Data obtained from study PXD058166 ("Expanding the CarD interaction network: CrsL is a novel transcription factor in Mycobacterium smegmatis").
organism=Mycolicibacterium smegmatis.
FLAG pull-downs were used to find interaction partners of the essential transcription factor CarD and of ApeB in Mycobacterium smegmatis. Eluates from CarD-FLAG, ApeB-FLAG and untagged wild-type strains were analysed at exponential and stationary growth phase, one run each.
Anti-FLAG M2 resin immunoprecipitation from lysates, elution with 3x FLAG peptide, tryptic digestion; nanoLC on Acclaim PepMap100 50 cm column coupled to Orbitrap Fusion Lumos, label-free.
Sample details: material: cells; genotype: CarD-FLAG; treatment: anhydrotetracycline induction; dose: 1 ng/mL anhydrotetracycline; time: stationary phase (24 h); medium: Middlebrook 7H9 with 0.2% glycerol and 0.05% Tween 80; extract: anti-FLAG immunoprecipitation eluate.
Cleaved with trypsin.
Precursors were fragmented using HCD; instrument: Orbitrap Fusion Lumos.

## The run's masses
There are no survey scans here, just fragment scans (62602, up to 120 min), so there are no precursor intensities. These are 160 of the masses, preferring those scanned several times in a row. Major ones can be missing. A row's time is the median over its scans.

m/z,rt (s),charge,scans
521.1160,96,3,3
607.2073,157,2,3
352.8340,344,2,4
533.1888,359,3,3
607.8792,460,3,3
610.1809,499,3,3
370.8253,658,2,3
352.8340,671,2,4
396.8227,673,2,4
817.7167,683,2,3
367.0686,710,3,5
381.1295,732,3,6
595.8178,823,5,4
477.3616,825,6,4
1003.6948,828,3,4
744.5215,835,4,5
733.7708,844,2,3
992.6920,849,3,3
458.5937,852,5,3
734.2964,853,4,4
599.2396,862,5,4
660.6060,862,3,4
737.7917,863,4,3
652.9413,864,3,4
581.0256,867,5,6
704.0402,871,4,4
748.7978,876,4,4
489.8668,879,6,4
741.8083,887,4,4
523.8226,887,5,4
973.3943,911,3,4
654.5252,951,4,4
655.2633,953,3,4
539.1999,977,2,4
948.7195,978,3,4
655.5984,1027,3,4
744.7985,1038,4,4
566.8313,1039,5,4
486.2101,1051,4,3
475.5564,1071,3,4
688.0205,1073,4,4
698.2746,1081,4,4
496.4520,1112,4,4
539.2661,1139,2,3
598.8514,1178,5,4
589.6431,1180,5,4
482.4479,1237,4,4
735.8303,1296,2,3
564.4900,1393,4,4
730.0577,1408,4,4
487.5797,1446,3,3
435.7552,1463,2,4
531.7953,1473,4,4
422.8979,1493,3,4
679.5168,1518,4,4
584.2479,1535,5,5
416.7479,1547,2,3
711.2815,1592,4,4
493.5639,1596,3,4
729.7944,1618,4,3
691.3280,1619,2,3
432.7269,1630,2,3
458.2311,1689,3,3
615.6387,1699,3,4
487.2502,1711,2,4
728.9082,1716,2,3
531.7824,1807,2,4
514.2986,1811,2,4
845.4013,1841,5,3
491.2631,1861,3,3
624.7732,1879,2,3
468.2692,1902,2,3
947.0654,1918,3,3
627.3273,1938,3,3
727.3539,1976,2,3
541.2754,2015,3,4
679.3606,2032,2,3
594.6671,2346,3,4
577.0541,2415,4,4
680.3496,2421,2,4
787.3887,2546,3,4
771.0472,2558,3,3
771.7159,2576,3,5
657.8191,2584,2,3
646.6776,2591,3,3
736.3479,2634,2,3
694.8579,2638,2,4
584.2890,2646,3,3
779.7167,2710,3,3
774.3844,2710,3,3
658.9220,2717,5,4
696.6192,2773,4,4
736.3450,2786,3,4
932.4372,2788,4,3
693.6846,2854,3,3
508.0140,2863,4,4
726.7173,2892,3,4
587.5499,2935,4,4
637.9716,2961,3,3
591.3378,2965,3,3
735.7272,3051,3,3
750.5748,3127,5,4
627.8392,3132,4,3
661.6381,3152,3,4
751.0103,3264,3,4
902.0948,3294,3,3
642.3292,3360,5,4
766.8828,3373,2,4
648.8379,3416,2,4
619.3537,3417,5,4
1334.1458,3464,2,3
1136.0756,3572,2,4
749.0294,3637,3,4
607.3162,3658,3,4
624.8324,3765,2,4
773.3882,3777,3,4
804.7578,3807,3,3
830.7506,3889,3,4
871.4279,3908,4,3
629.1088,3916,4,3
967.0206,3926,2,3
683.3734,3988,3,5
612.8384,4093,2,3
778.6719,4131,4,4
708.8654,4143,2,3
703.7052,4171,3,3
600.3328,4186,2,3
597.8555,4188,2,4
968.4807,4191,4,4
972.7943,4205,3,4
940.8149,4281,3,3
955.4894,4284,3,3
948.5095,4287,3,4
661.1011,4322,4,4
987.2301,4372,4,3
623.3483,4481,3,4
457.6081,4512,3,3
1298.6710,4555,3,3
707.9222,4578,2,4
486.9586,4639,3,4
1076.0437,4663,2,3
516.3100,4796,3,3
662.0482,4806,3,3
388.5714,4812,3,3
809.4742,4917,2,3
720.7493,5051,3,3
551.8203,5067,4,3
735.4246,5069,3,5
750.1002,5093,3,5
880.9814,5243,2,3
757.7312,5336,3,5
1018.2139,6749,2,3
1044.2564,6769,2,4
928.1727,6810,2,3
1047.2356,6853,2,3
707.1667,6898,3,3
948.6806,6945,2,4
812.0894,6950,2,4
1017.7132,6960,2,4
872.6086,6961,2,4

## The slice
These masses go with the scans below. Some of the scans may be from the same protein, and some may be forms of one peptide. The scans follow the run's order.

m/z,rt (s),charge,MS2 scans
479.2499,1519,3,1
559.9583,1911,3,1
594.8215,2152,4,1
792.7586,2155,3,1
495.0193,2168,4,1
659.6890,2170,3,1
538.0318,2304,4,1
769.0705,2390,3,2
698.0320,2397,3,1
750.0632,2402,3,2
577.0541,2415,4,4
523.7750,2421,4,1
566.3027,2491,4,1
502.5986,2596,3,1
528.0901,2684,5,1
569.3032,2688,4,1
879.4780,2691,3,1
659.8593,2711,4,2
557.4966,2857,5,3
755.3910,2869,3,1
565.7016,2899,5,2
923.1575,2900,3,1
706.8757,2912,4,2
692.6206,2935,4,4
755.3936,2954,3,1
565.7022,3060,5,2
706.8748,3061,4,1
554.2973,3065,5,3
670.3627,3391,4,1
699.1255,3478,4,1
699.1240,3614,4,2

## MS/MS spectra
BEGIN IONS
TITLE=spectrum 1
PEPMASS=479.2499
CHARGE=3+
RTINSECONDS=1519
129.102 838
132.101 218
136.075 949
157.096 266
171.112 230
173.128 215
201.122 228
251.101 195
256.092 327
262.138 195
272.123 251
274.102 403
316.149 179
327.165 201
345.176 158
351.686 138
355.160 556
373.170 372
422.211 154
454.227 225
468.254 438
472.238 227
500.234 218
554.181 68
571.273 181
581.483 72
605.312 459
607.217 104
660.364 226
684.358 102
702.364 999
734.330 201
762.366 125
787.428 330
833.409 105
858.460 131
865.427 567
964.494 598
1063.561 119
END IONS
Marked peaks: y1 (132.101), y5 (468.254), y6 (605.312), y7 (702.364), y7++ (351.686), y8 (865.427), y9 (964.494), y10 (1063.561), b2 (157.096), b3 (272.123), b4 (373.170), b5 (472.238), b4-H2O (355.160), b5-H2O (454.227), a2 (129.102), a4 (345.176), TV-CO internal (173.128), TV internal (201.122), GDT-H2O internal (256.092), GDT internal (274.102), DTV internal (316.149), PHHGA internal (500.234), PHHGAA internal (571.273), imm. Y (136.075)
Top candidate: VGDTVVYPHHGAAL
Conf.: high, 99%

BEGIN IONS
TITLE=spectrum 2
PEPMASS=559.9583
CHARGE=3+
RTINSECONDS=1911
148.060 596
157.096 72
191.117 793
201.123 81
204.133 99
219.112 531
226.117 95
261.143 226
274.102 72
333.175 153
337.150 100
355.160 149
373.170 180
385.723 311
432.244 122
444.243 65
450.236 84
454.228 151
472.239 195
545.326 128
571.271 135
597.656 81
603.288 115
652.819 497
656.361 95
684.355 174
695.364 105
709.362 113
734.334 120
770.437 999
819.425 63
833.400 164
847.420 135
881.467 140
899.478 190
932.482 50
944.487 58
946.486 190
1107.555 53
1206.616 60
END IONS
Relative to scan 1, this peptide measures about 242.13 Da heavier. The peaks in common include that scan's b2, b4 and b5. Shifted by that mass: that scan's y7 to 944.487 (y9 here), y8 to 1107.555 (y10 here), y9 to 1206.616 (y11 here).
Marked peaks: y1 (148.060), y2 (261.143), y9 (944.487), y10 (1107.555), y11 (1206.616), b2 (157.096), b4 (373.170), b5 (472.239), b13++ (652.819), b14++ (709.362), b4-H2O (355.160), b5-H2O (454.228), a5 (444.243), GDT internal (274.102), PHHGAA internal (571.271)
Top candidate: VGDTVVYPHHGAALIE
Conf.: high, 99%

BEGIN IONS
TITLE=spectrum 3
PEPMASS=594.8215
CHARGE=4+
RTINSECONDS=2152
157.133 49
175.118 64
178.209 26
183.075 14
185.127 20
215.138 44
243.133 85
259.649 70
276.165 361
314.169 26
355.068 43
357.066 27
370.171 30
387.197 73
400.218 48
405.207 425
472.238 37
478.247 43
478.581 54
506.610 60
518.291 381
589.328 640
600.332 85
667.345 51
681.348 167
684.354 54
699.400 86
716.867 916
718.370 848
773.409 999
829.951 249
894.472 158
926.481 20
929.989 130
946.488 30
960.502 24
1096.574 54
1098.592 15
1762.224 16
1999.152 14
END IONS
Marked peaks: y1 (175.118), y2 (276.165), y3 (405.207), y4 (518.291), y4++ (259.649), y5 (589.328), y6 (718.370), b4 (400.218), b6 (600.332), b7 (699.400), b10 (1096.574), b13++ (681.348), b14++ (716.867), b14+++ (478.247), b15++ (773.409), b16++ (829.951), b17++ (894.472), b18++ (929.989), y3-H2O (387.197), AL-CO internal (157.133), AL internal (185.127), IE-CO internal (215.138), IE internal (243.133), IEA internal (314.169), b14+++ M+1 (478.581)
Top candidate: KVGDTVVYPHHGAALIEAIETR
Conf.: high, 99%

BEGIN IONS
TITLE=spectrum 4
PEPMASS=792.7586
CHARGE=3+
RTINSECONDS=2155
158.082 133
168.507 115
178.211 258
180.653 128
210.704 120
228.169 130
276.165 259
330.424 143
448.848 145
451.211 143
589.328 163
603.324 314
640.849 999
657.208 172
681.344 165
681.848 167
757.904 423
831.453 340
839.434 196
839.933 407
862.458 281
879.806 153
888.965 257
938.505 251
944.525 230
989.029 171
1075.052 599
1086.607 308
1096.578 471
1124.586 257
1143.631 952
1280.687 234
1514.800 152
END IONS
Same neutral mass as scan 3, in a different charge state and at about the same time. The peaks in common include scan 3's b10, b13++, y2 and y5.
Marked peaks: y2 (276.165), y5 (589.328), y7 (831.453), y8 (944.525), y10 (1086.607), y11 (1143.631), y12 (1280.687), y12++ (640.849), y14 (1514.800), y14++ (757.904), y15++ (839.434), y16++ (888.965), y17++ (938.505), y18++ (989.029), y20++ (1075.052), y21++ (1124.586), b2 (228.169), b8 (862.458), b10 (1096.578), b13++ (681.344), b13++ M+1 (681.848)
Top candidate: KVGDTVVYPHHGAALIEAIETR
Conf.: high, 99%

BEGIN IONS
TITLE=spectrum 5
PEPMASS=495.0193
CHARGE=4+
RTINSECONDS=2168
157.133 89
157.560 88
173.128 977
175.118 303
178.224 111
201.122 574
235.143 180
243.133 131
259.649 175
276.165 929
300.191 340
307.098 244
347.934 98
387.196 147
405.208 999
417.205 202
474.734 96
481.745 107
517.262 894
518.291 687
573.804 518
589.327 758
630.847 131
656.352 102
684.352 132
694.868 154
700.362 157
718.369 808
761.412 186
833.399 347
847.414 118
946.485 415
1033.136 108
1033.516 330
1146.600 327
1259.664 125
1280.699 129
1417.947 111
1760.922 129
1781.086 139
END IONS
Against scan 4, this peptide measures about 399.21 Da lighter. Shared peaks include that scan's y2, y5 and y12. Moved by the same mass, divided by the ion's charge: scan 4's b13++ to 481.745 (b9++ here).
Marked peaks: y1 (175.118), y2 (276.165), y3 (405.208), y4 (518.291), y4++ (259.649), y5 (589.327), y6 (718.369), y12 (1280.699), b2 (201.122), b3 (300.191), b9++ (481.745), b10 (1033.516), b10++ (517.262), b11 (1146.600), b11++ (573.804), b13++ (694.868), y3-H2O (387.196), y6-H2O (700.362), a2 (173.128), IE internal (243.133)
Top candidate: TVVYPHHGAALIEAIETR
Conf.: high, 99%

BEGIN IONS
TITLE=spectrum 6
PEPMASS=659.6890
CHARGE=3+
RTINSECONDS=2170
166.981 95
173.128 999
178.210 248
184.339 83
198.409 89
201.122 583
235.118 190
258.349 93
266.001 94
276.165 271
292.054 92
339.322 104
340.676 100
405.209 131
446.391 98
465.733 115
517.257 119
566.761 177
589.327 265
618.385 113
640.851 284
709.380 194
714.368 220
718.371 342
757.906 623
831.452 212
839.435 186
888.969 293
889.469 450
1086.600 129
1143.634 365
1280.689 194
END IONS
Same neutral mass as scan 5, at another charge and at about the same time. Shared peaks include scan 5's b2, b10++, y2, y3, y5, y6 and y12.
Marked peaks: y2 (276.165), y3 (405.209), y5 (589.327), y6 (718.371), y7 (831.452), y10 (1086.600), y11 (1143.634), y12 (1280.689), y12++ (640.851), y13++ (709.380), y14++ (757.906), y15++ (839.435), y16++ (888.969), b2 (201.122), b10++ (517.257), a2 (173.128), PH internal (235.118), y16++ M+1 (889.469)
Top candidate: TVVYPHHGAALIEAIETR
Conf.: high, 99%

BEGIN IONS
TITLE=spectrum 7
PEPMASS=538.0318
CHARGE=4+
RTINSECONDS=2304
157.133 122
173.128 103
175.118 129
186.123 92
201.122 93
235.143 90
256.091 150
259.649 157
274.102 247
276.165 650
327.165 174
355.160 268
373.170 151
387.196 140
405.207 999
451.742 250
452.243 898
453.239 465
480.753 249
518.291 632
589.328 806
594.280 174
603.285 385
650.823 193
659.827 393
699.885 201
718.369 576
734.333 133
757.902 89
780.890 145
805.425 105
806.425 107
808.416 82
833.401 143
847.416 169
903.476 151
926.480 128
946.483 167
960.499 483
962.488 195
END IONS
Relative to scan 5, this peptide measures about 172.05 Da heavier. Shared peaks include scan 5's y1, y2, y3, y4, y4++, y5 and y6. Moved by the same mass, divided by the ion's charge: that scan's b2 to 373.170 (b4 here), b10++ to 603.285 (b12++ here), b11++ to 659.827 (b13++ here), b13++ to 780.890 (b15++ here).
Marked peaks: y1 (175.118), y2 (276.165), y3 (405.207), y4 (518.291), y4++ (259.649), y5 (589.328), y6 (718.369), y14++ (757.902), b3 (274.102), b4 (373.170), b12++ (603.285), b13++ (659.827), b15++ (780.890), y3-H2O (387.196), b3-H2O (256.091), b4-H2O (355.160), b12-H2O++ (594.280), b13-H2O++ (650.823), TV-CO internal (173.128), TV internal (201.122)
Top candidate: GDTVVYPHHGAALIEAIETR
Conf.: high, 99%

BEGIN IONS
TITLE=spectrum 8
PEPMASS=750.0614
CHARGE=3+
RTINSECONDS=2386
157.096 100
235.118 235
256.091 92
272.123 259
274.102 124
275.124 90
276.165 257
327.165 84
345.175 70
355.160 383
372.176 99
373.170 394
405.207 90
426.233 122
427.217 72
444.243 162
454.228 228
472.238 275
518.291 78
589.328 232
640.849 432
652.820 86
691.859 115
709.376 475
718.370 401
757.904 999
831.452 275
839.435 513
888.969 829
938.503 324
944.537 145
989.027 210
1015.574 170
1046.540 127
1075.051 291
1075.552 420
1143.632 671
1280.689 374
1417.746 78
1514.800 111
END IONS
Relative to scan 7, this peptide measures about 99.06 Da heavier. Shared peaks include scan 7's y2, y3, y4, y5, y6 and y14++. Shifted by that mass, divided by the ion's charge: that scan's b3 to 373.170 (b4 here), b4 to 472.238 (b5 here), b12++ to 652.820 (b13++ here).
Marked peaks: y2 (276.165), y3 (405.207), y4 (518.291), y5 (589.328), y6 (718.370), y7 (831.452), y8 (944.537), y9 (1015.574), y11 (1143.632), y12 (1280.689), y12++ (640.849), y14 (1514.800), y14++ (757.904), y15++ (839.435), y16++ (888.969), y17++ (938.503), y18++ (989.027), y19++ (1046.540), y20++ (1075.051), b2 (157.096), b3 (272.123), b4 (373.170), b5 (472.238), b13++ (652.820), b4-H2O (355.160), b5-H2O (454.228), a4 (345.175), a5 (444.243), PH internal (235.118), GDT-H2O internal (256.091), GDT internal (274.102), HH internal (275.124), PHH internal (372.176), y20++ M+1 (1075.552)
Top candidate: VGDTVVYPHHGAALIEAIETR
Conf.: high, 99%

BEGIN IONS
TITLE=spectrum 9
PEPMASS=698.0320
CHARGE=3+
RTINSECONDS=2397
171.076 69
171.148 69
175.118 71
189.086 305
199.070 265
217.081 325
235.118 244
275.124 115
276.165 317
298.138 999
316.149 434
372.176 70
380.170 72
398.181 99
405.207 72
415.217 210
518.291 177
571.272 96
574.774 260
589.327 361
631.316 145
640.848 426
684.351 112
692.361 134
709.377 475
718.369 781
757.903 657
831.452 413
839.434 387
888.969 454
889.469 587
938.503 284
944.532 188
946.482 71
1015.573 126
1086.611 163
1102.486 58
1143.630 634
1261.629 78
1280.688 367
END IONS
Against scan 7, the neutral mass is about 57.02 Da lighter. Shared peaks include that scan's y1, y2, y3, y4, y5, y6 and y14++. Moved by the same mass, divided by the ion's charge: that scan's b3 to 217.081 (b2 here), b4 to 316.149 (b3 here), b12++ to 574.774 (b11++ here), b13++ to 631.316 (b12++ here).
Marked peaks: y1 (175.118), y2 (276.165), y3 (405.207), y4 (518.291), y5 (589.327), y6 (718.369), y7 (831.452), y8 (944.532), y9 (1015.573), y10 (1086.611), y11 (1143.630), y12 (1280.688), y12++ (640.848), y13++ (709.377), y14++ (757.903), y15++ (839.434), y16++ (888.969), y17++ (938.503), b2 (217.081), b3 (316.149), b4 (415.217), b11++ (574.774), b12 (1261.629), b12++ (631.316), b2-H2O (199.070), b3-H2O (298.138), a2 (189.086), PH internal (235.118), HH internal (275.124), PHH internal (372.176), YPH internal (398.181), PHHGAA internal (571.272), y16++ M+1 (889.469)
Top candidate: DTVVYPHHGAALIEAIETR
Conf.: high, 99%

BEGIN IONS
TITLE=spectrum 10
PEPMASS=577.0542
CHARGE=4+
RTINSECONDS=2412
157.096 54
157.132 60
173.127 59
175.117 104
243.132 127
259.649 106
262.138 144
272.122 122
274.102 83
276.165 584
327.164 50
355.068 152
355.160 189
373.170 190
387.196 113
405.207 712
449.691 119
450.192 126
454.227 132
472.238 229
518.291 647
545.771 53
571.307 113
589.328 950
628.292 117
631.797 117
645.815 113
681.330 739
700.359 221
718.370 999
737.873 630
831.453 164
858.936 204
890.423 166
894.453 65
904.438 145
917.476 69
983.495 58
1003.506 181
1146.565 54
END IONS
Marked peaks: y1 (175.117), y2 (276.165), y3 (405.207), y4 (518.291), y4++ (259.649), y5 (589.328), y6 (718.370), y7 (831.453), y16++ (917.476), b2 (157.096), b3 (272.122), b4 (373.170), b5 (472.238), b6 (571.307), b12++ (645.815), b13++ (681.330), b14++ (737.873), b16++ (858.936), b17++ (894.453), y3-H2O (387.196), y6-H2O (700.359), b4-H2O (355.160), b5-H2O (454.227), IE internal (243.132), GDT internal (274.102), PH(+57.02)HGAA internal (628.292)
Top candidate: VGDTVVYPH(+57.02)HGAALIEAIETR
Conf.: very low, 35%
Could also be: VGDTVVYPHH(+57.02)GAALIEAIETR - very low, 35%
The doubt is over which residue is modified.

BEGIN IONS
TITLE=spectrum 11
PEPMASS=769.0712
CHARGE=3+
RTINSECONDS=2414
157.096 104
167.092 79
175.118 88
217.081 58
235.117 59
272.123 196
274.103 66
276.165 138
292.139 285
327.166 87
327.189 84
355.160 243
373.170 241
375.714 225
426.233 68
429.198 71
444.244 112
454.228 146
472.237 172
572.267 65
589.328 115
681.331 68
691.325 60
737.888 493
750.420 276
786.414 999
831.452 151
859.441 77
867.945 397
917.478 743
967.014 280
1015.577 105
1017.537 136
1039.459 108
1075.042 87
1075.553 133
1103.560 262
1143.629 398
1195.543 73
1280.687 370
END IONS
Compared with scan 8, the neutral mass is about 57.03 Da heavier. The peaks in common include scan 8's b4, b5, y2, y5, y7, y9, y11 and y12. Moved by the same mass, divided by the ion's charge: that scan's b13++ to 681.331, y14++ to 786.414, y15++ to 867.945, y16++ to 917.478, y17++ to 967.014.
Marked peaks: y1 (175.118), y2 (276.165), y5 (589.328), y7 (831.452), y9 (1015.577), y11 (1143.629), y12 (1280.687), y13++ (737.888), y14++ (786.414), y15++ (867.945), y16++ (917.478), y17++ (967.014), y18++ (1017.537), y19++ (1075.042), y20++ (1103.560), b2 (157.096), b3 (272.123), b4 (373.170), b5 (472.237), b13++ (681.331), b4-H2O (355.160), b5-H2O (454.228), a5 (444.244), DT internal (217.081), GDT internal (274.103), PH(+57.02) internal (292.139), PH(+57.02)H internal (429.198)
Top candidate: VGDTVVYPH(+57.02)HGAALIEAIETR
Conf.: medium, 70%

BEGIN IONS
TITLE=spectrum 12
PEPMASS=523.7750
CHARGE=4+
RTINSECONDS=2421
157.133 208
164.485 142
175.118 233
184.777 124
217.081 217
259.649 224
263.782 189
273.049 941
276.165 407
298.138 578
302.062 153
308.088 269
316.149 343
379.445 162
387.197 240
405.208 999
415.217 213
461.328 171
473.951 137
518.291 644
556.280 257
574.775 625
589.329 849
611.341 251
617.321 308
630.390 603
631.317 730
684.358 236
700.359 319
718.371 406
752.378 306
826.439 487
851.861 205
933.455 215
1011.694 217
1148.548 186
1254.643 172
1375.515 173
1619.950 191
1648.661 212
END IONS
The same neutral mass as scan 9, in a different charge state and at about the same time. Recurring here: that scan's b11++, b12++, y1, y2, y3, y4, y5 and y6.
Marked peaks: y1 (175.118), y2 (276.165), y3 (405.208), y4 (518.291), y4++ (259.649), y5 (589.329), y6 (718.371), b2 (217.081), b3 (316.149), b4 (415.217), b11 (1148.548), b11++ (574.775), b12++ (631.317), b14++ (752.378), y3-H2O (387.197), y6-H2O (700.359), b3-H2O (298.138)
Top candidate: DTVVYPHHGAALIEAIETR
Conf.: high, 99%

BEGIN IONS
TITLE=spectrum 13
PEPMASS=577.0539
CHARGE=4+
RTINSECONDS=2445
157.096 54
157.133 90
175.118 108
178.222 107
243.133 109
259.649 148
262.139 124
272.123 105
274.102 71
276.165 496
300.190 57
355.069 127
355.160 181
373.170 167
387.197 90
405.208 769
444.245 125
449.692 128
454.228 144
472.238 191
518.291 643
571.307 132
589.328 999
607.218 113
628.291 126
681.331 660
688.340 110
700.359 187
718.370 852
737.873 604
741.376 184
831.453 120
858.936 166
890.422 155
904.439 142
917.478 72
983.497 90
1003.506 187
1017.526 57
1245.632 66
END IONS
Marked peaks: y1 (175.118), y2 (276.165), y3 (405.208), y4 (518.291), y4++ (259.649), y5 (589.328), y6 (718.370), y7 (831.453), y16++ (917.478), b2 (157.096), b3 (272.123), b4 (373.170), b5 (472.238), b6 (571.307), b13++ (681.331), b14++ (737.873), b16++ (858.936), y3-H2O (387.197), y6-H2O (700.359), b4-H2O (355.160), b5-H2O (454.228), a5 (444.245), IE internal (243.133), GDT internal (274.102), TVV internal (300.190), PH(+57.02)HGAA internal (628.291)
Top candidate: VGDTVVYPH(+57.02)HGAALIEAIETR
Conf.: very low, 35%
Could also be: VGDTVVYPHH(+57.02)GAALIEAIETR - very low, 35%
The doubt is over which residue is modified.

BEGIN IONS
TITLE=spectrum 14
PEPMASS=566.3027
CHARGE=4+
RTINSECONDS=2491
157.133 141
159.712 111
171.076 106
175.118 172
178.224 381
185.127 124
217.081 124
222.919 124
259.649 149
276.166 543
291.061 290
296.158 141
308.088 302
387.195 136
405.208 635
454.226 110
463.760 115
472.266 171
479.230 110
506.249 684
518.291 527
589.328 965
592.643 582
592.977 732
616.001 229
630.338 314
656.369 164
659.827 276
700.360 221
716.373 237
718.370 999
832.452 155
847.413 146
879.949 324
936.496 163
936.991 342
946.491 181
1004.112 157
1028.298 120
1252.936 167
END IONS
Marked peaks: no assignments
Top candidate: none found

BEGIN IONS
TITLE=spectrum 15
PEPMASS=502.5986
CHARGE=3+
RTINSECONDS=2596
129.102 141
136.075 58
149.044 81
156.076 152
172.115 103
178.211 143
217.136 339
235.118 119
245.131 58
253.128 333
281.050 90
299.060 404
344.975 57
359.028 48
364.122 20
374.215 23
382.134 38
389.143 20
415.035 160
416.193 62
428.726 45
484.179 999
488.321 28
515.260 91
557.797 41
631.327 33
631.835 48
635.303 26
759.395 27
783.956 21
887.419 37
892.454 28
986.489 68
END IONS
Marked peaks: y1 (156.076), y2 (253.128), y3 (416.193), y4 (515.260), y8 (887.419), y9 (986.489), y10++ (557.797), y11++ (631.327), b2 (245.131), b8 (892.454), y2-H2O (235.118), a2 (217.136), IFKV internal (488.321), imm. Y (136.075), y11++ M+1 (631.835)
Top candidate: MIFKVGDTVVYPH
Conf.: high, 99%

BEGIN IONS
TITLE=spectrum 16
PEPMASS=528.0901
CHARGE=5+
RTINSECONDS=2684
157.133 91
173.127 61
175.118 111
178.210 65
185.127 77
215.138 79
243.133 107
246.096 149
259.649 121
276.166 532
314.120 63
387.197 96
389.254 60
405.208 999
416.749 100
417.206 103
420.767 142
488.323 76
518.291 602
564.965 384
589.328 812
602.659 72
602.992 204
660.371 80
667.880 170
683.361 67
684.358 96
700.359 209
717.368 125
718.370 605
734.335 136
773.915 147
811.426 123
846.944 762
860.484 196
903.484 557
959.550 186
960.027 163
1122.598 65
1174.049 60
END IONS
Relative to scan 3, the neutral mass is about 260.16 Da heavier. Shared peaks include that scan's y1, y2, y3, y4, y4++, y5 and y6. Shifted by that mass, divided by the ion's charge: scan 3's b4 to 660.371 (b6 here), b6 to 860.484 (b8 here), b7 to 959.550 (b9 here), b13++ to 811.426 (b15++ here), b14++ to 846.944 (b16++ here).
Marked peaks: y1 (175.118), y2 (276.166), y3 (405.208), y4 (518.291), y4++ (259.649), y5 (589.328), y6 (718.370), b3 (389.254), b4 (488.323), b6 (660.371), b8 (860.484), b9 (959.550), b15++ (811.426), b16++ (846.944), b16+++ (564.965), b17++ (903.484), b17+++ (602.659), b18++ (960.027), b19+++ (683.361), y3-H2O (387.197), y6-H2O (700.359), AL-CO internal (157.133), AL internal (185.127), IE-CO internal (215.138), IE internal (243.133)
Top candidate: IFKVGDTVVYPHHGAALIEAIETR
Conf.: high, 99%

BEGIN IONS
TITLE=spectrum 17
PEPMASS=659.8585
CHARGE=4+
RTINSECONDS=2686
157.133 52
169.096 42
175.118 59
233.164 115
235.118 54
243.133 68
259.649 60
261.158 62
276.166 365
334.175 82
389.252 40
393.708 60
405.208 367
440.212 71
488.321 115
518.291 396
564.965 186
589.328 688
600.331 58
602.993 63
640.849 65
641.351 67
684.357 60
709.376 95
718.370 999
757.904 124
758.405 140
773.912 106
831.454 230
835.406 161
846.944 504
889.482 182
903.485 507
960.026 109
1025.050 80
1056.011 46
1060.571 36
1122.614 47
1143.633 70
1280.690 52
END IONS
The same neutral mass as scan 16, in a different charge state and at about the same time. The peaks in common include scan 16's b18++, y1, y2, y3, y4, y4++, y5 and y6.
Marked peaks: y1 (175.118), y2 (276.166), y3 (405.208), y4 (518.291), y4++ (259.649), y5 (589.328), y6 (718.370), y7 (831.454), y11 (1143.633), y12 (1280.690), y12++ (640.849), y13++ (709.376), y14++ (757.904), b2 (261.158), b3 (389.252), b4 (488.321), b10 (1122.614), b16++ (846.944), b16+++ (564.965), b17++ (903.485), b18++ (960.026), a2 (233.164), PH internal (235.118), IE internal (243.133), y12++ M+1 (641.351), y14++ M+1 (758.405)
Top candidate: IFKVGDTVVYPHHGAALIEAIETR
Conf.: high, 99%

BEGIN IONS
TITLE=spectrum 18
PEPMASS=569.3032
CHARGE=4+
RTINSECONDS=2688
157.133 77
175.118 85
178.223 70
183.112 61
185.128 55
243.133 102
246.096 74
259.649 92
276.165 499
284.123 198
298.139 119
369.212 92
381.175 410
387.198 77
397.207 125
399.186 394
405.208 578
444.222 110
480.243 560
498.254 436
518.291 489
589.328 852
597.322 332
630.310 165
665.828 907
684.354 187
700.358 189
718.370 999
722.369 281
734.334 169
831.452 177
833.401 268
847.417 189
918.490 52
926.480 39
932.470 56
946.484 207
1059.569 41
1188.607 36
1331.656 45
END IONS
Relative to scan 8, the neutral mass is about 26.02 Da heavier. Shared peaks include scan 8's y2, y3, y4, y5, y6 and y7. Moved by the same mass, divided by the ion's charge: scan 8's b2 to 183.112, b3 to 298.139, b4 to 399.186, b5 to 498.254, b13++ to 665.828.
Marked peaks: y1 (175.118), y2 (276.165), y3 (405.208), y4 (518.291), y4++ (259.649), y5 (589.328), y6 (718.370), y7 (831.452), b2 (183.112), b3 (298.139), b4 (399.186), b5 (498.254), b6 (597.322), b12++ (630.310), b13++ (665.828), b13+++ (444.222), b14++ (722.369), y3-H2O (387.198), y6-H2O (700.358), b4-H2O (381.175), b5-H2O (480.243), b18-H2O++ (926.480), AL-CO internal (157.133), AL internal (185.128), IE internal (243.133)
Top candidate: (+26.02)-VGDTVVYPHHGAALIEAIETR
Conf.: fairly high, 90%

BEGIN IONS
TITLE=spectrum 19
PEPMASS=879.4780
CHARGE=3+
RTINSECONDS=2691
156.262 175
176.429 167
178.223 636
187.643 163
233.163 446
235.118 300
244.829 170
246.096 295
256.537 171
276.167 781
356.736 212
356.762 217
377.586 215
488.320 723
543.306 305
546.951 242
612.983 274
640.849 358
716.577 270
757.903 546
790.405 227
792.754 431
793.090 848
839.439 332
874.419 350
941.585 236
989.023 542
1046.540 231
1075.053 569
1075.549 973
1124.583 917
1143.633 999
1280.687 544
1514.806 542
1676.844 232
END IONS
The same neutral mass as scan 17, in a different charge state and at about the same time. Shared peaks include scan 17's b4, y2, y11, y12, y12++ and y14++.
Marked peaks: y2 (276.167), y11 (1143.633), y12 (1280.687), y12++ (640.849), y14 (1514.806), y14++ (757.903), y15++ (839.439), y18++ (989.023), y19++ (1046.540), y20++ (1075.053), y21++ (1124.583), y22+++ (792.754), b4 (488.320), a2 (233.163), PH internal (235.118), y22+++ M+1 (793.090), y20++ M+1 (1075.549)
Top candidate: IFKVGDTVVYPHHGAALIEAIETR
Conf.: fairly high, 90%

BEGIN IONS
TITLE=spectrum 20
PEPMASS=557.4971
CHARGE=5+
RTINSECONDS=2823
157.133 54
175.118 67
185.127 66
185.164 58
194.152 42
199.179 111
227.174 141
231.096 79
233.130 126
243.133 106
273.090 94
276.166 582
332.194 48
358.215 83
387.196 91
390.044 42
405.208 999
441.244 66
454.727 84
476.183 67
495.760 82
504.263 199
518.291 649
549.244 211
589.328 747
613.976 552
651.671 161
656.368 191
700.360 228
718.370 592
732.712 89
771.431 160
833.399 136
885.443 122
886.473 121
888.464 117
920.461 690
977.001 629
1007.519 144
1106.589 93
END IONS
Against scan 16, this peptide measures about 147.04 Da heavier. Recurring here: that scan's y1, y2, y3, y4, y5 and y6. Shifted by that mass, divided by the ion's charge: that scan's b8 to 1007.519 (b9 here), b9 to 1106.589 (b10 here), b16++ to 920.461 (b17++ here), b16+++ to 613.976 (b17+++ here), b17++ to 977.001 (b18++ here).
Marked peaks: y1 (175.118), y2 (276.166), y3 (405.208), y4 (518.291), y5 (589.328), y6 (718.370), b8++ (454.727), b9 (1007.519), b9++ (504.263), b10 (1106.589), b17++ (920.461), b17+++ (613.976), b18++ (977.001), b18+++ (651.671), y3-H2O (387.196), y6-H2O (700.360), a2 (233.130), AL-CO internal (157.133), AL internal (185.127), LI-CO internal (199.179), LI internal (227.174), ET internal (231.096), IE internal (243.133)
Top candidate: M(+15.99)IFKVGDTVVYPHHGAALIEAIETR
Conf.: fairly high, 90%

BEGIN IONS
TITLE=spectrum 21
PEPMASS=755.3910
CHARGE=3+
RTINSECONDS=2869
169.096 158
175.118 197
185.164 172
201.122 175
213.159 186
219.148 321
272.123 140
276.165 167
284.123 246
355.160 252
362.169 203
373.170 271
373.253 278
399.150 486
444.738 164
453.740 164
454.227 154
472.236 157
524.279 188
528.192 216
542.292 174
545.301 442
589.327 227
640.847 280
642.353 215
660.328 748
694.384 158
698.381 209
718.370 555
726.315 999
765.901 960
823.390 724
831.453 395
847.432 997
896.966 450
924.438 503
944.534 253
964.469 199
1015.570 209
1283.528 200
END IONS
Marked peaks: y1 (175.118), y2 (276.165), y5 (589.327), y6 (718.370), y7 (831.453), y8 (944.534), y9 (1015.570), y12++ (640.847), y14++ (765.901), y15++ (847.432), y16++ (896.966), b3 (272.123), b4 (373.170), b5 (472.236), b4-H2O (355.160), b5-H2O (454.227), TV internal (201.122)
Top candidate: VGDTVVYPH(+15.99)HGAALIEAIETR
Conf.: very low, 35%
Could also be: VGDTVVYP(+15.99)HHGAALIEAIETR - very low, 35%
The doubt is over which residue is modified.

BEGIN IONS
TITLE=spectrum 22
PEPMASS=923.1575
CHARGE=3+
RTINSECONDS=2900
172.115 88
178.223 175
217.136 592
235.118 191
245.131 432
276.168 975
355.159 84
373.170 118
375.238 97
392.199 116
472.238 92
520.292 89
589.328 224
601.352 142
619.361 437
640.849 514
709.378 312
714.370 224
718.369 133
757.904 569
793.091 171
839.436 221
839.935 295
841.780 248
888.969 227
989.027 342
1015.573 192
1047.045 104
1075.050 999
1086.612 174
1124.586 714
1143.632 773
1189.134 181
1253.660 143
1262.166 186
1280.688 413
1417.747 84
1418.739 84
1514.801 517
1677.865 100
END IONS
Compared with scan 20, this peptide measures about 16.00 Da lighter. Recurring here: that scan's y2, y5 and y6.
Marked peaks: y2 (276.168), y5 (589.328), y6 (718.369), y9 (1015.573), y10 (1086.612), y11 (1143.632), y12 (1280.688), y12++ (640.849), y13 (1417.747), y13++ (709.378), y14 (1514.801), y14++ (757.904), y15 (1677.865), y15++ (839.436), y16++ (888.969), y18++ (989.027), y20++ (1075.050), y21++ (1124.586), y23++ (1262.166), y23+++ (841.780), b2 (245.131), b3 (392.199), b4 (520.292), b5 (619.361), b11 (1253.660), b5-H2O (601.352), a2 (217.136), PH internal (235.118), VGDT internal (373.170), FKV internal (375.238), y15++ M+1 (839.935), y13 M+1 (1418.739)
Top candidate: MIFKVGDTVVYPHHGAALIEAIETR
Conf.: high, 99%

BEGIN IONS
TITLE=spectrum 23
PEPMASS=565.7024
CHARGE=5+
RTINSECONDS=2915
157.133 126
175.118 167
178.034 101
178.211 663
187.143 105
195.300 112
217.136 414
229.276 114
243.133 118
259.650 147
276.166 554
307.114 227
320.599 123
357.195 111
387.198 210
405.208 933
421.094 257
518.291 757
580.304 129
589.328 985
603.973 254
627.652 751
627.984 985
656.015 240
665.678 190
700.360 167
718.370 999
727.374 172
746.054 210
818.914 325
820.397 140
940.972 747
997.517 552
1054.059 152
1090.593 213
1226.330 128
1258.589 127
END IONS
Marked peaks: y1 (175.118), y2 (276.166), y3 (405.208), y4 (518.291), y4++ (259.650), y5 (589.328), y6 (718.370), b10 (1090.593), b16+++ (603.973), b17++ (940.972), b17+++ (627.652), b18++ (997.517), b19++ (1054.059), b20+++ (746.054), y3-H2O (387.198), y6-H2O (700.360), a2 (217.136), IE internal (243.133), b17+++ M+1 (627.984)
Top candidate: MIFKVGDTVVYPHH(+57.02)GAALIEAIETR
Conf.: very low, 15%
Could also be: MIFKVGDTVVYPH(+57.02)HGAALIEAIETR - very low, 15%; (+57.02)-MIFKVGDTVVYPHHGAALIEAIETR - very low, 5%
The doubt is over which residue is modified.

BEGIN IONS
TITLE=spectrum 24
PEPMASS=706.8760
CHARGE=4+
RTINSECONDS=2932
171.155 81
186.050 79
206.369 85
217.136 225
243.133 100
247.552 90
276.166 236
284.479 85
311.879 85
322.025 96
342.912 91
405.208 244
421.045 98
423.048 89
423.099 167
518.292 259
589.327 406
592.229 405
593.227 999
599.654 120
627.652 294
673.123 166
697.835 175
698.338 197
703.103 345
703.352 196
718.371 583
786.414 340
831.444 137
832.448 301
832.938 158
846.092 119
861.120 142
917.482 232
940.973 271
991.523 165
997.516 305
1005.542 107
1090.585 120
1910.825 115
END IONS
Marked peaks: y2 (276.166), y3 (405.208), y4 (518.292), y5 (589.327), y6 (718.371), y14++ (786.414), y16++ (917.482), b9 (991.523), b10 (1090.585), b17++ (940.973), b17+++ (627.652), b18++ (997.516), a2 (217.136), IE internal (243.133)
Top candidate: MIFKVGDTVVYPHH(+57.02)GAALIEAIETR
Conf.: very low, 20%
Could also be: MIFKVGDTVVYPH(+57.02)HGAALIEAIETR - very low, 20%
The doubt is over which residue is modified.

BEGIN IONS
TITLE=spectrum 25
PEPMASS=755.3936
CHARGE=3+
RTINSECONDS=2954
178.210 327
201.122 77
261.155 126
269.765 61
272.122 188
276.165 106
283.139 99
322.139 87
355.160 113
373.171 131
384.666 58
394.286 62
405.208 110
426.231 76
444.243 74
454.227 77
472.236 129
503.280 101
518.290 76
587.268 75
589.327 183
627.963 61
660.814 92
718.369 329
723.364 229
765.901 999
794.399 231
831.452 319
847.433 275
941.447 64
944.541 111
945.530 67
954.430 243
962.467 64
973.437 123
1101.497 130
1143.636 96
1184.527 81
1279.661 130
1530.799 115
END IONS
Marked peaks: y2 (276.165), y3 (405.208), y4 (518.290), y5 (589.327), y6 (718.369), y7 (831.452), y8 (944.541), y11 (1143.636), y14 (1530.799), y14++ (765.901), y15++ (847.433), b3 (272.122), b4 (373.171), b5 (472.236), b13++ (660.814), y12-NH3 (1279.661), b4-H2O (355.160), b5-H2O (454.227), a5 (444.243), TV internal (201.122), PHH(+15.99)GAA internal (587.268)
Top candidate: VGDTVVYPHH(+15.99)GAALIEAIETR
Conf.: very low, 25%
Could also be: VGDTVVYPH(+15.99)HGAALIEAIETR - very low, 25%; VGDTVVYP(+15.99)HHGAALIEAIETR - very low, 25%
The doubt is over which residue is modified.

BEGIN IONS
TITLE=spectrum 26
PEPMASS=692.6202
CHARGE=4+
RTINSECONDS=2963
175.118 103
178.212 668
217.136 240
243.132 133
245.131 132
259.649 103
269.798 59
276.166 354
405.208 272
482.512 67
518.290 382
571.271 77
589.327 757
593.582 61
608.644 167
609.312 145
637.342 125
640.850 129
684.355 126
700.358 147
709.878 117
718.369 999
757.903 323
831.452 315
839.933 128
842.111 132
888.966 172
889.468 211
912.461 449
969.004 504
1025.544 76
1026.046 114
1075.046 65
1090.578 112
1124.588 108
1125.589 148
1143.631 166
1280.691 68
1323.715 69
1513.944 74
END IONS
The same neutral mass as scan 22, in a different charge state. The peaks in common include that scan's y6, y11, y12, y12++, y14++, y16++, y20++ and y21++.
Marked peaks: y1 (175.118), y2 (276.166), y3 (405.208), y4 (518.290), y4++ (259.649), y5 (589.327), y6 (718.369), y7 (831.452), y11 (1143.631), y12 (1280.691), y12++ (640.850), y14++ (757.903), y16++ (888.966), y20++ (1075.046), y21++ (1124.588), b2 (245.131), b10 (1090.578), b17++ (912.461), b17+++ (608.644), b18++ (969.004), b19++ (1025.544), b21++ (1125.589), y6-H2O (700.358), a2 (217.136), IE internal (243.132), PHHGAA internal (571.271), y16++ M+1 (889.468), b19++ M+1 (1026.046)
Top candidate: MIFKVGDTVVYPHHGAALIEAIETR
Conf.: high, 99%

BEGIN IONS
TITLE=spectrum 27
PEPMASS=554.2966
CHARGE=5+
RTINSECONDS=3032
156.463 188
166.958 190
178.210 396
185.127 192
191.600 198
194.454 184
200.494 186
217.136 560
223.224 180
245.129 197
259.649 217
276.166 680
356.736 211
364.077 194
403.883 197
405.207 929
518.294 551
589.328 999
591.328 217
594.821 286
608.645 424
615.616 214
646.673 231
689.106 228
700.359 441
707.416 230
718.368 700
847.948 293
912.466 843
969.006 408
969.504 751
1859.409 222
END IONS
The same neutral mass as scan 22, in a different charge state, but 2 min later. Shared peaks include scan 22's b2, y2, y5 and y6.
Marked peaks: y2 (276.166), y3 (405.207), y4 (518.294), y4++ (259.649), y5 (589.328), y6 (718.368), b2 (245.129), b17++ (912.466), b17+++ (608.645), b18++ (969.006), y6-H2O (700.359), a2 (217.136), AL internal (185.127), b18++ M+1 (969.504)
Top candidate: MIFKVGDTVVYPHHGAALIEAIETR
Conf.: fairly high, 90%

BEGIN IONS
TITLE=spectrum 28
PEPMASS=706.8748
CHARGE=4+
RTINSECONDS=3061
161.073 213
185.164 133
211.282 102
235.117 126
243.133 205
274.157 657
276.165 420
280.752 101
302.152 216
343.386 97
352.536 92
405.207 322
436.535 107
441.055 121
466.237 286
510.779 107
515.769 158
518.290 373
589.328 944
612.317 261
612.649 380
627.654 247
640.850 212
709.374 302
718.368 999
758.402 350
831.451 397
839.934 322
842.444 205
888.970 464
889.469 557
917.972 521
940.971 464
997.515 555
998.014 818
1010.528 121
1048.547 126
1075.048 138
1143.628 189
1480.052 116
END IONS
Against scan 26, the neutral mass is about 57.02 Da heavier. The peaks in common include that scan's y4, y5, y6, y7, y11, y12++, y16++ and y20++. Moved by the same mass, divided by the ion's charge: scan 26's b2 to 302.152, b17++ to 940.971, b17+++ to 627.654, b18++ to 997.515.
Marked peaks: y2 (276.165), y3 (405.207), y4 (518.290), y5 (589.328), y6 (718.368), y7 (831.451), y11 (1143.628), y12++ (640.850), y13++ (709.374), y16++ (888.970), y20++ (1075.048), b2 (302.152), b9 (1048.547), b17++ (940.971), b17+++ (627.654), b18++ (997.515), b8-H2O++ (466.237), b9-H2O++ (515.769), a1 (161.073), a2 (274.157), PH internal (235.117), IE internal (243.133), y16++ M+1 (889.469), b18++ M+1 (998.014)
Top candidate: (+57.02)-MIFKVGDTVVYPHHGAALIEAIETR
Conf.: low, 55%
Could also be: M(+57.02)IFKVGDTVVYPHHGAALIEAIETR - very low, 15%
The doubt is over which residue is modified.

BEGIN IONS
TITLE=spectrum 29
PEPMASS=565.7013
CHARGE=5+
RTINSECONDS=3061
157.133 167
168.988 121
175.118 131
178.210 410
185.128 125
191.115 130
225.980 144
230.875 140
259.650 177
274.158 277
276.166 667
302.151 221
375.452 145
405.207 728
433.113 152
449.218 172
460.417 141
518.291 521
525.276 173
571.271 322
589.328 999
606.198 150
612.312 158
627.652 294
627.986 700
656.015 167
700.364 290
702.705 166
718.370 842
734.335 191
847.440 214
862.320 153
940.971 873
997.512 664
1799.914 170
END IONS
Marked peaks: y1 (175.118), y2 (276.166), y3 (405.207), y4 (518.291), y4++ (259.650), y5 (589.328), y6 (718.370), b2 (302.151), b3 (449.218), b17++ (940.971), b17+++ (627.652), b18++ (997.512), y6-H2O (700.364), a2 (274.158), AL-CO internal (157.133), AL internal (185.128), PHHGAA internal (571.271)
Top candidate: (+57.02)-MIFKVGDTVVYPHHGAALIEAIETR
Conf.: low, 40%

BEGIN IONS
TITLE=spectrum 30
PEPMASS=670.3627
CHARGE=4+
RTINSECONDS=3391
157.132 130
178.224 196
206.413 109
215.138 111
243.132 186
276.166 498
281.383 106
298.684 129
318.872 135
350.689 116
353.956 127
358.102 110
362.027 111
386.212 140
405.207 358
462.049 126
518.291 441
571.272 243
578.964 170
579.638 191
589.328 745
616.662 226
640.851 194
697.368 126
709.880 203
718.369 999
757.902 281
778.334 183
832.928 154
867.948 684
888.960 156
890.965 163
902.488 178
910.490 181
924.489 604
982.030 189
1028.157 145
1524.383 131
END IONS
Relative to scan 16, the neutral mass is about 42.01 Da heavier. The peaks in common include that scan's y2, y3, y4, y5 and y6. Moved by the same mass, divided by the ion's charge: that scan's b8 to 902.488, b16++ to 867.948, b16+++ to 578.964, b17++ to 924.489, b17+++ to 616.662.
Marked peaks: y2 (276.166), y3 (405.207), y4 (518.291), y5 (589.328), y6 (718.369), y12++ (640.851), y14++ (757.902), y16++ (888.960), b8 (902.488), b16++ (867.948), b16+++ (578.964), b17++ (924.489), b17+++ (616.662), b19+++ (697.368), IE-CO internal (215.138), IE internal (243.132), PHHGAA internal (571.272)
Top candidate: (+42.01)-IFKVGDTVVYPHHGAALIEAIETR
Conf.: fairly high, 90%

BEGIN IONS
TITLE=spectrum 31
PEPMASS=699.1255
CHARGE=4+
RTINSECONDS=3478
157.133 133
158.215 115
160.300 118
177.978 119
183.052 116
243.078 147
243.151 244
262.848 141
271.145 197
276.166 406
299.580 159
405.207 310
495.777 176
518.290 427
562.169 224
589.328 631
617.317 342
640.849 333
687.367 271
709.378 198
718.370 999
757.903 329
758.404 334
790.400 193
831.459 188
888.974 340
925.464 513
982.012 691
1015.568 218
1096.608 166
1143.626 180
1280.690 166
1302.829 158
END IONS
Relative to scan 26, the neutral mass is about 26.02 Da heavier. The peaks in common include scan 26's y5, y6, y7, y11, y12, y12++, y14++ and y16++. Moved by the same mass, divided by the ion's charge: scan 26's b2 to 271.145, b17++ to 925.464, b17+++ to 617.317, b18++ to 982.012.
Marked peaks: y2 (276.166), y3 (405.207), y4 (518.290), y5 (589.328), y6 (718.370), y7 (831.459), y9 (1015.568), y11 (1143.626), y12 (1280.690), y12++ (640.849), y13++ (709.378), y14++ (757.903), y16++ (888.974), b2 (271.145), b17++ (925.464), b17+++ (617.317), b18++ (982.012), a2 (243.151), y14++ M+1 (758.404)
Top candidate: (+26.02)-MIFKVGDTVVYPHHGAALIEAIETR
Conf.: fairly high, 85%

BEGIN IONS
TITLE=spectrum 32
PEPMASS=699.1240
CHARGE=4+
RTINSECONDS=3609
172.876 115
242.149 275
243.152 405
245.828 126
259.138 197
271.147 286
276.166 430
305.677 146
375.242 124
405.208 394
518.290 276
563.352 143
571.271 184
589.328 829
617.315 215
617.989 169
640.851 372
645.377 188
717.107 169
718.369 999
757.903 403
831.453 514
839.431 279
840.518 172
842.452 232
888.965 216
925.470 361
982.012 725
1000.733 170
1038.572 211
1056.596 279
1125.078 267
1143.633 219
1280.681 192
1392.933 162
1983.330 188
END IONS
Same precursor as scan 31, but 2 min later. The peaks in common include that scan's y5, y6, y7, y11, y12, y12++, y14++ and y16++.
Marked peaks: y2 (276.166), y3 (405.208), y4 (518.290), y5 (589.328), y6 (718.369), y7 (831.453), y11 (1143.633), y12 (1280.681), y12++ (640.851), y14++ (757.903), y15++ (839.431), y16++ (888.965), b2 (271.147), b5 (645.377), b17++ (925.470), b17+++ (617.315), b18++ (982.012), y2-NH3 (259.138), a2 (243.152), PHHGAA internal (571.271)
Top candidate: (+26.02)-MIFKVGDTVVYPHHGAALIEAIETR
Conf.: medium, 80%

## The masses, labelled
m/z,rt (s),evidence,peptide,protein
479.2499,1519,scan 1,VGDTVVYPHHGAAL,carD
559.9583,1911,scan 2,VGDTVVYPHHGAALIE,carD
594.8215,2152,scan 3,KVGDTVVYPHHGAALIEAIETR,carD
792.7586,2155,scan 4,KVGDTVVYPHHGAALIEAIETR,carD
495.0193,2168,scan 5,TVVYPHHGAALIEAIETR,carD
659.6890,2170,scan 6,TVVYPHHGAALIEAIETR,carD
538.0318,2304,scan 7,GDTVVYPHHGAALIEAIETR,carD
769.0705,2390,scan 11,VGDTVVYPH(+57.02)HGAALIEAIETR (uncertain),"carD, if the peptide is right"
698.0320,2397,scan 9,DTVVYPHHGAALIEAIETR,carD
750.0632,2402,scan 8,VGDTVVYPHHGAALIEAIETR,carD
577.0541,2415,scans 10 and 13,VGDTVVYPH(+57.02)HGAALIEAIETR (only a guess),"carD, if the peptide is right"
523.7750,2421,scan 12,DTVVYPHHGAALIEAIETR,carD
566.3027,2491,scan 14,unknown,-
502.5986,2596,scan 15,MIFKVGDTVVYPH,carD
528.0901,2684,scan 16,IFKVGDTVVYPHHGAALIEAIETR,carD
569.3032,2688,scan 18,(+26.02)-VGDTVVYPHHGAALIEAIETR,carD
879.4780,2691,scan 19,IFKVGDTVVYPHHGAALIEAIETR,carD
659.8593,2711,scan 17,IFKVGDTVVYPHHGAALIEAIETR,carD
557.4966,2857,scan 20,M(+15.99)IFKVGDTVVYPHHGAALIEAIETR,carD
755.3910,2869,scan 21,VGDTVVYPH(+15.99)HGAALIEAIETR (only a guess),"carD, if the peptide is right"
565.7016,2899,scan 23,MIFKVGDTVVYPHH(+57.02)GAALIEAIETR (only a guess),"carD, if the peptide is right"
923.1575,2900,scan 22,MIFKVGDTVVYPHHGAALIEAIETR,carD
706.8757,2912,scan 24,MIFKVGDTVVYPHH(+57.02)GAALIEAIETR (only a guess),"carD, if the peptide is right"
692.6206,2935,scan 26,MIFKVGDTVVYPHHGAALIEAIETR,carD
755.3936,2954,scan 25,VGDTVVYPHH(+15.99)GAALIEAIETR (only a guess),"carD, if the peptide is right"
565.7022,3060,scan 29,(+57.02)-MIFKVGDTVVYPHHGAALIEAIETR (only a guess),"carD, if the peptide is right"
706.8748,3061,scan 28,(+57.02)-MIFKVGDTVVYPHHGAALIEAIETR (uncertain),"carD, if the peptide is right"
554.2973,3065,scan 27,MIFKVGDTVVYPHHGAALIEAIETR,carD
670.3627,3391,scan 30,(+42.01)-IFKVGDTVVYPHHGAALIEAIETR,carD
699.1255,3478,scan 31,(+26.02)-MIFKVGDTVVYPHHGAALIEAIETR,carD
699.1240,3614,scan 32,(+26.02)-MIFKVGDTVVYPHHGAALIEAIETR (uncertain),"carD, if the peptide is right"

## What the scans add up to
- Scans 1, 2, 3, 4, 5, 6, 7, 8, 9, 12, 15, 16, 17, 18, 19, 20, 22, 26, 27, 30 and 31: 10 peptides of RNA polymerase-binding transcription factor CarD (carD, A0R561). These scans cover residues 1-25 of its 162 residues. Scans 10, 11, 13, 21, 23, 24, 25, 28, 29 and 32 may belong here too.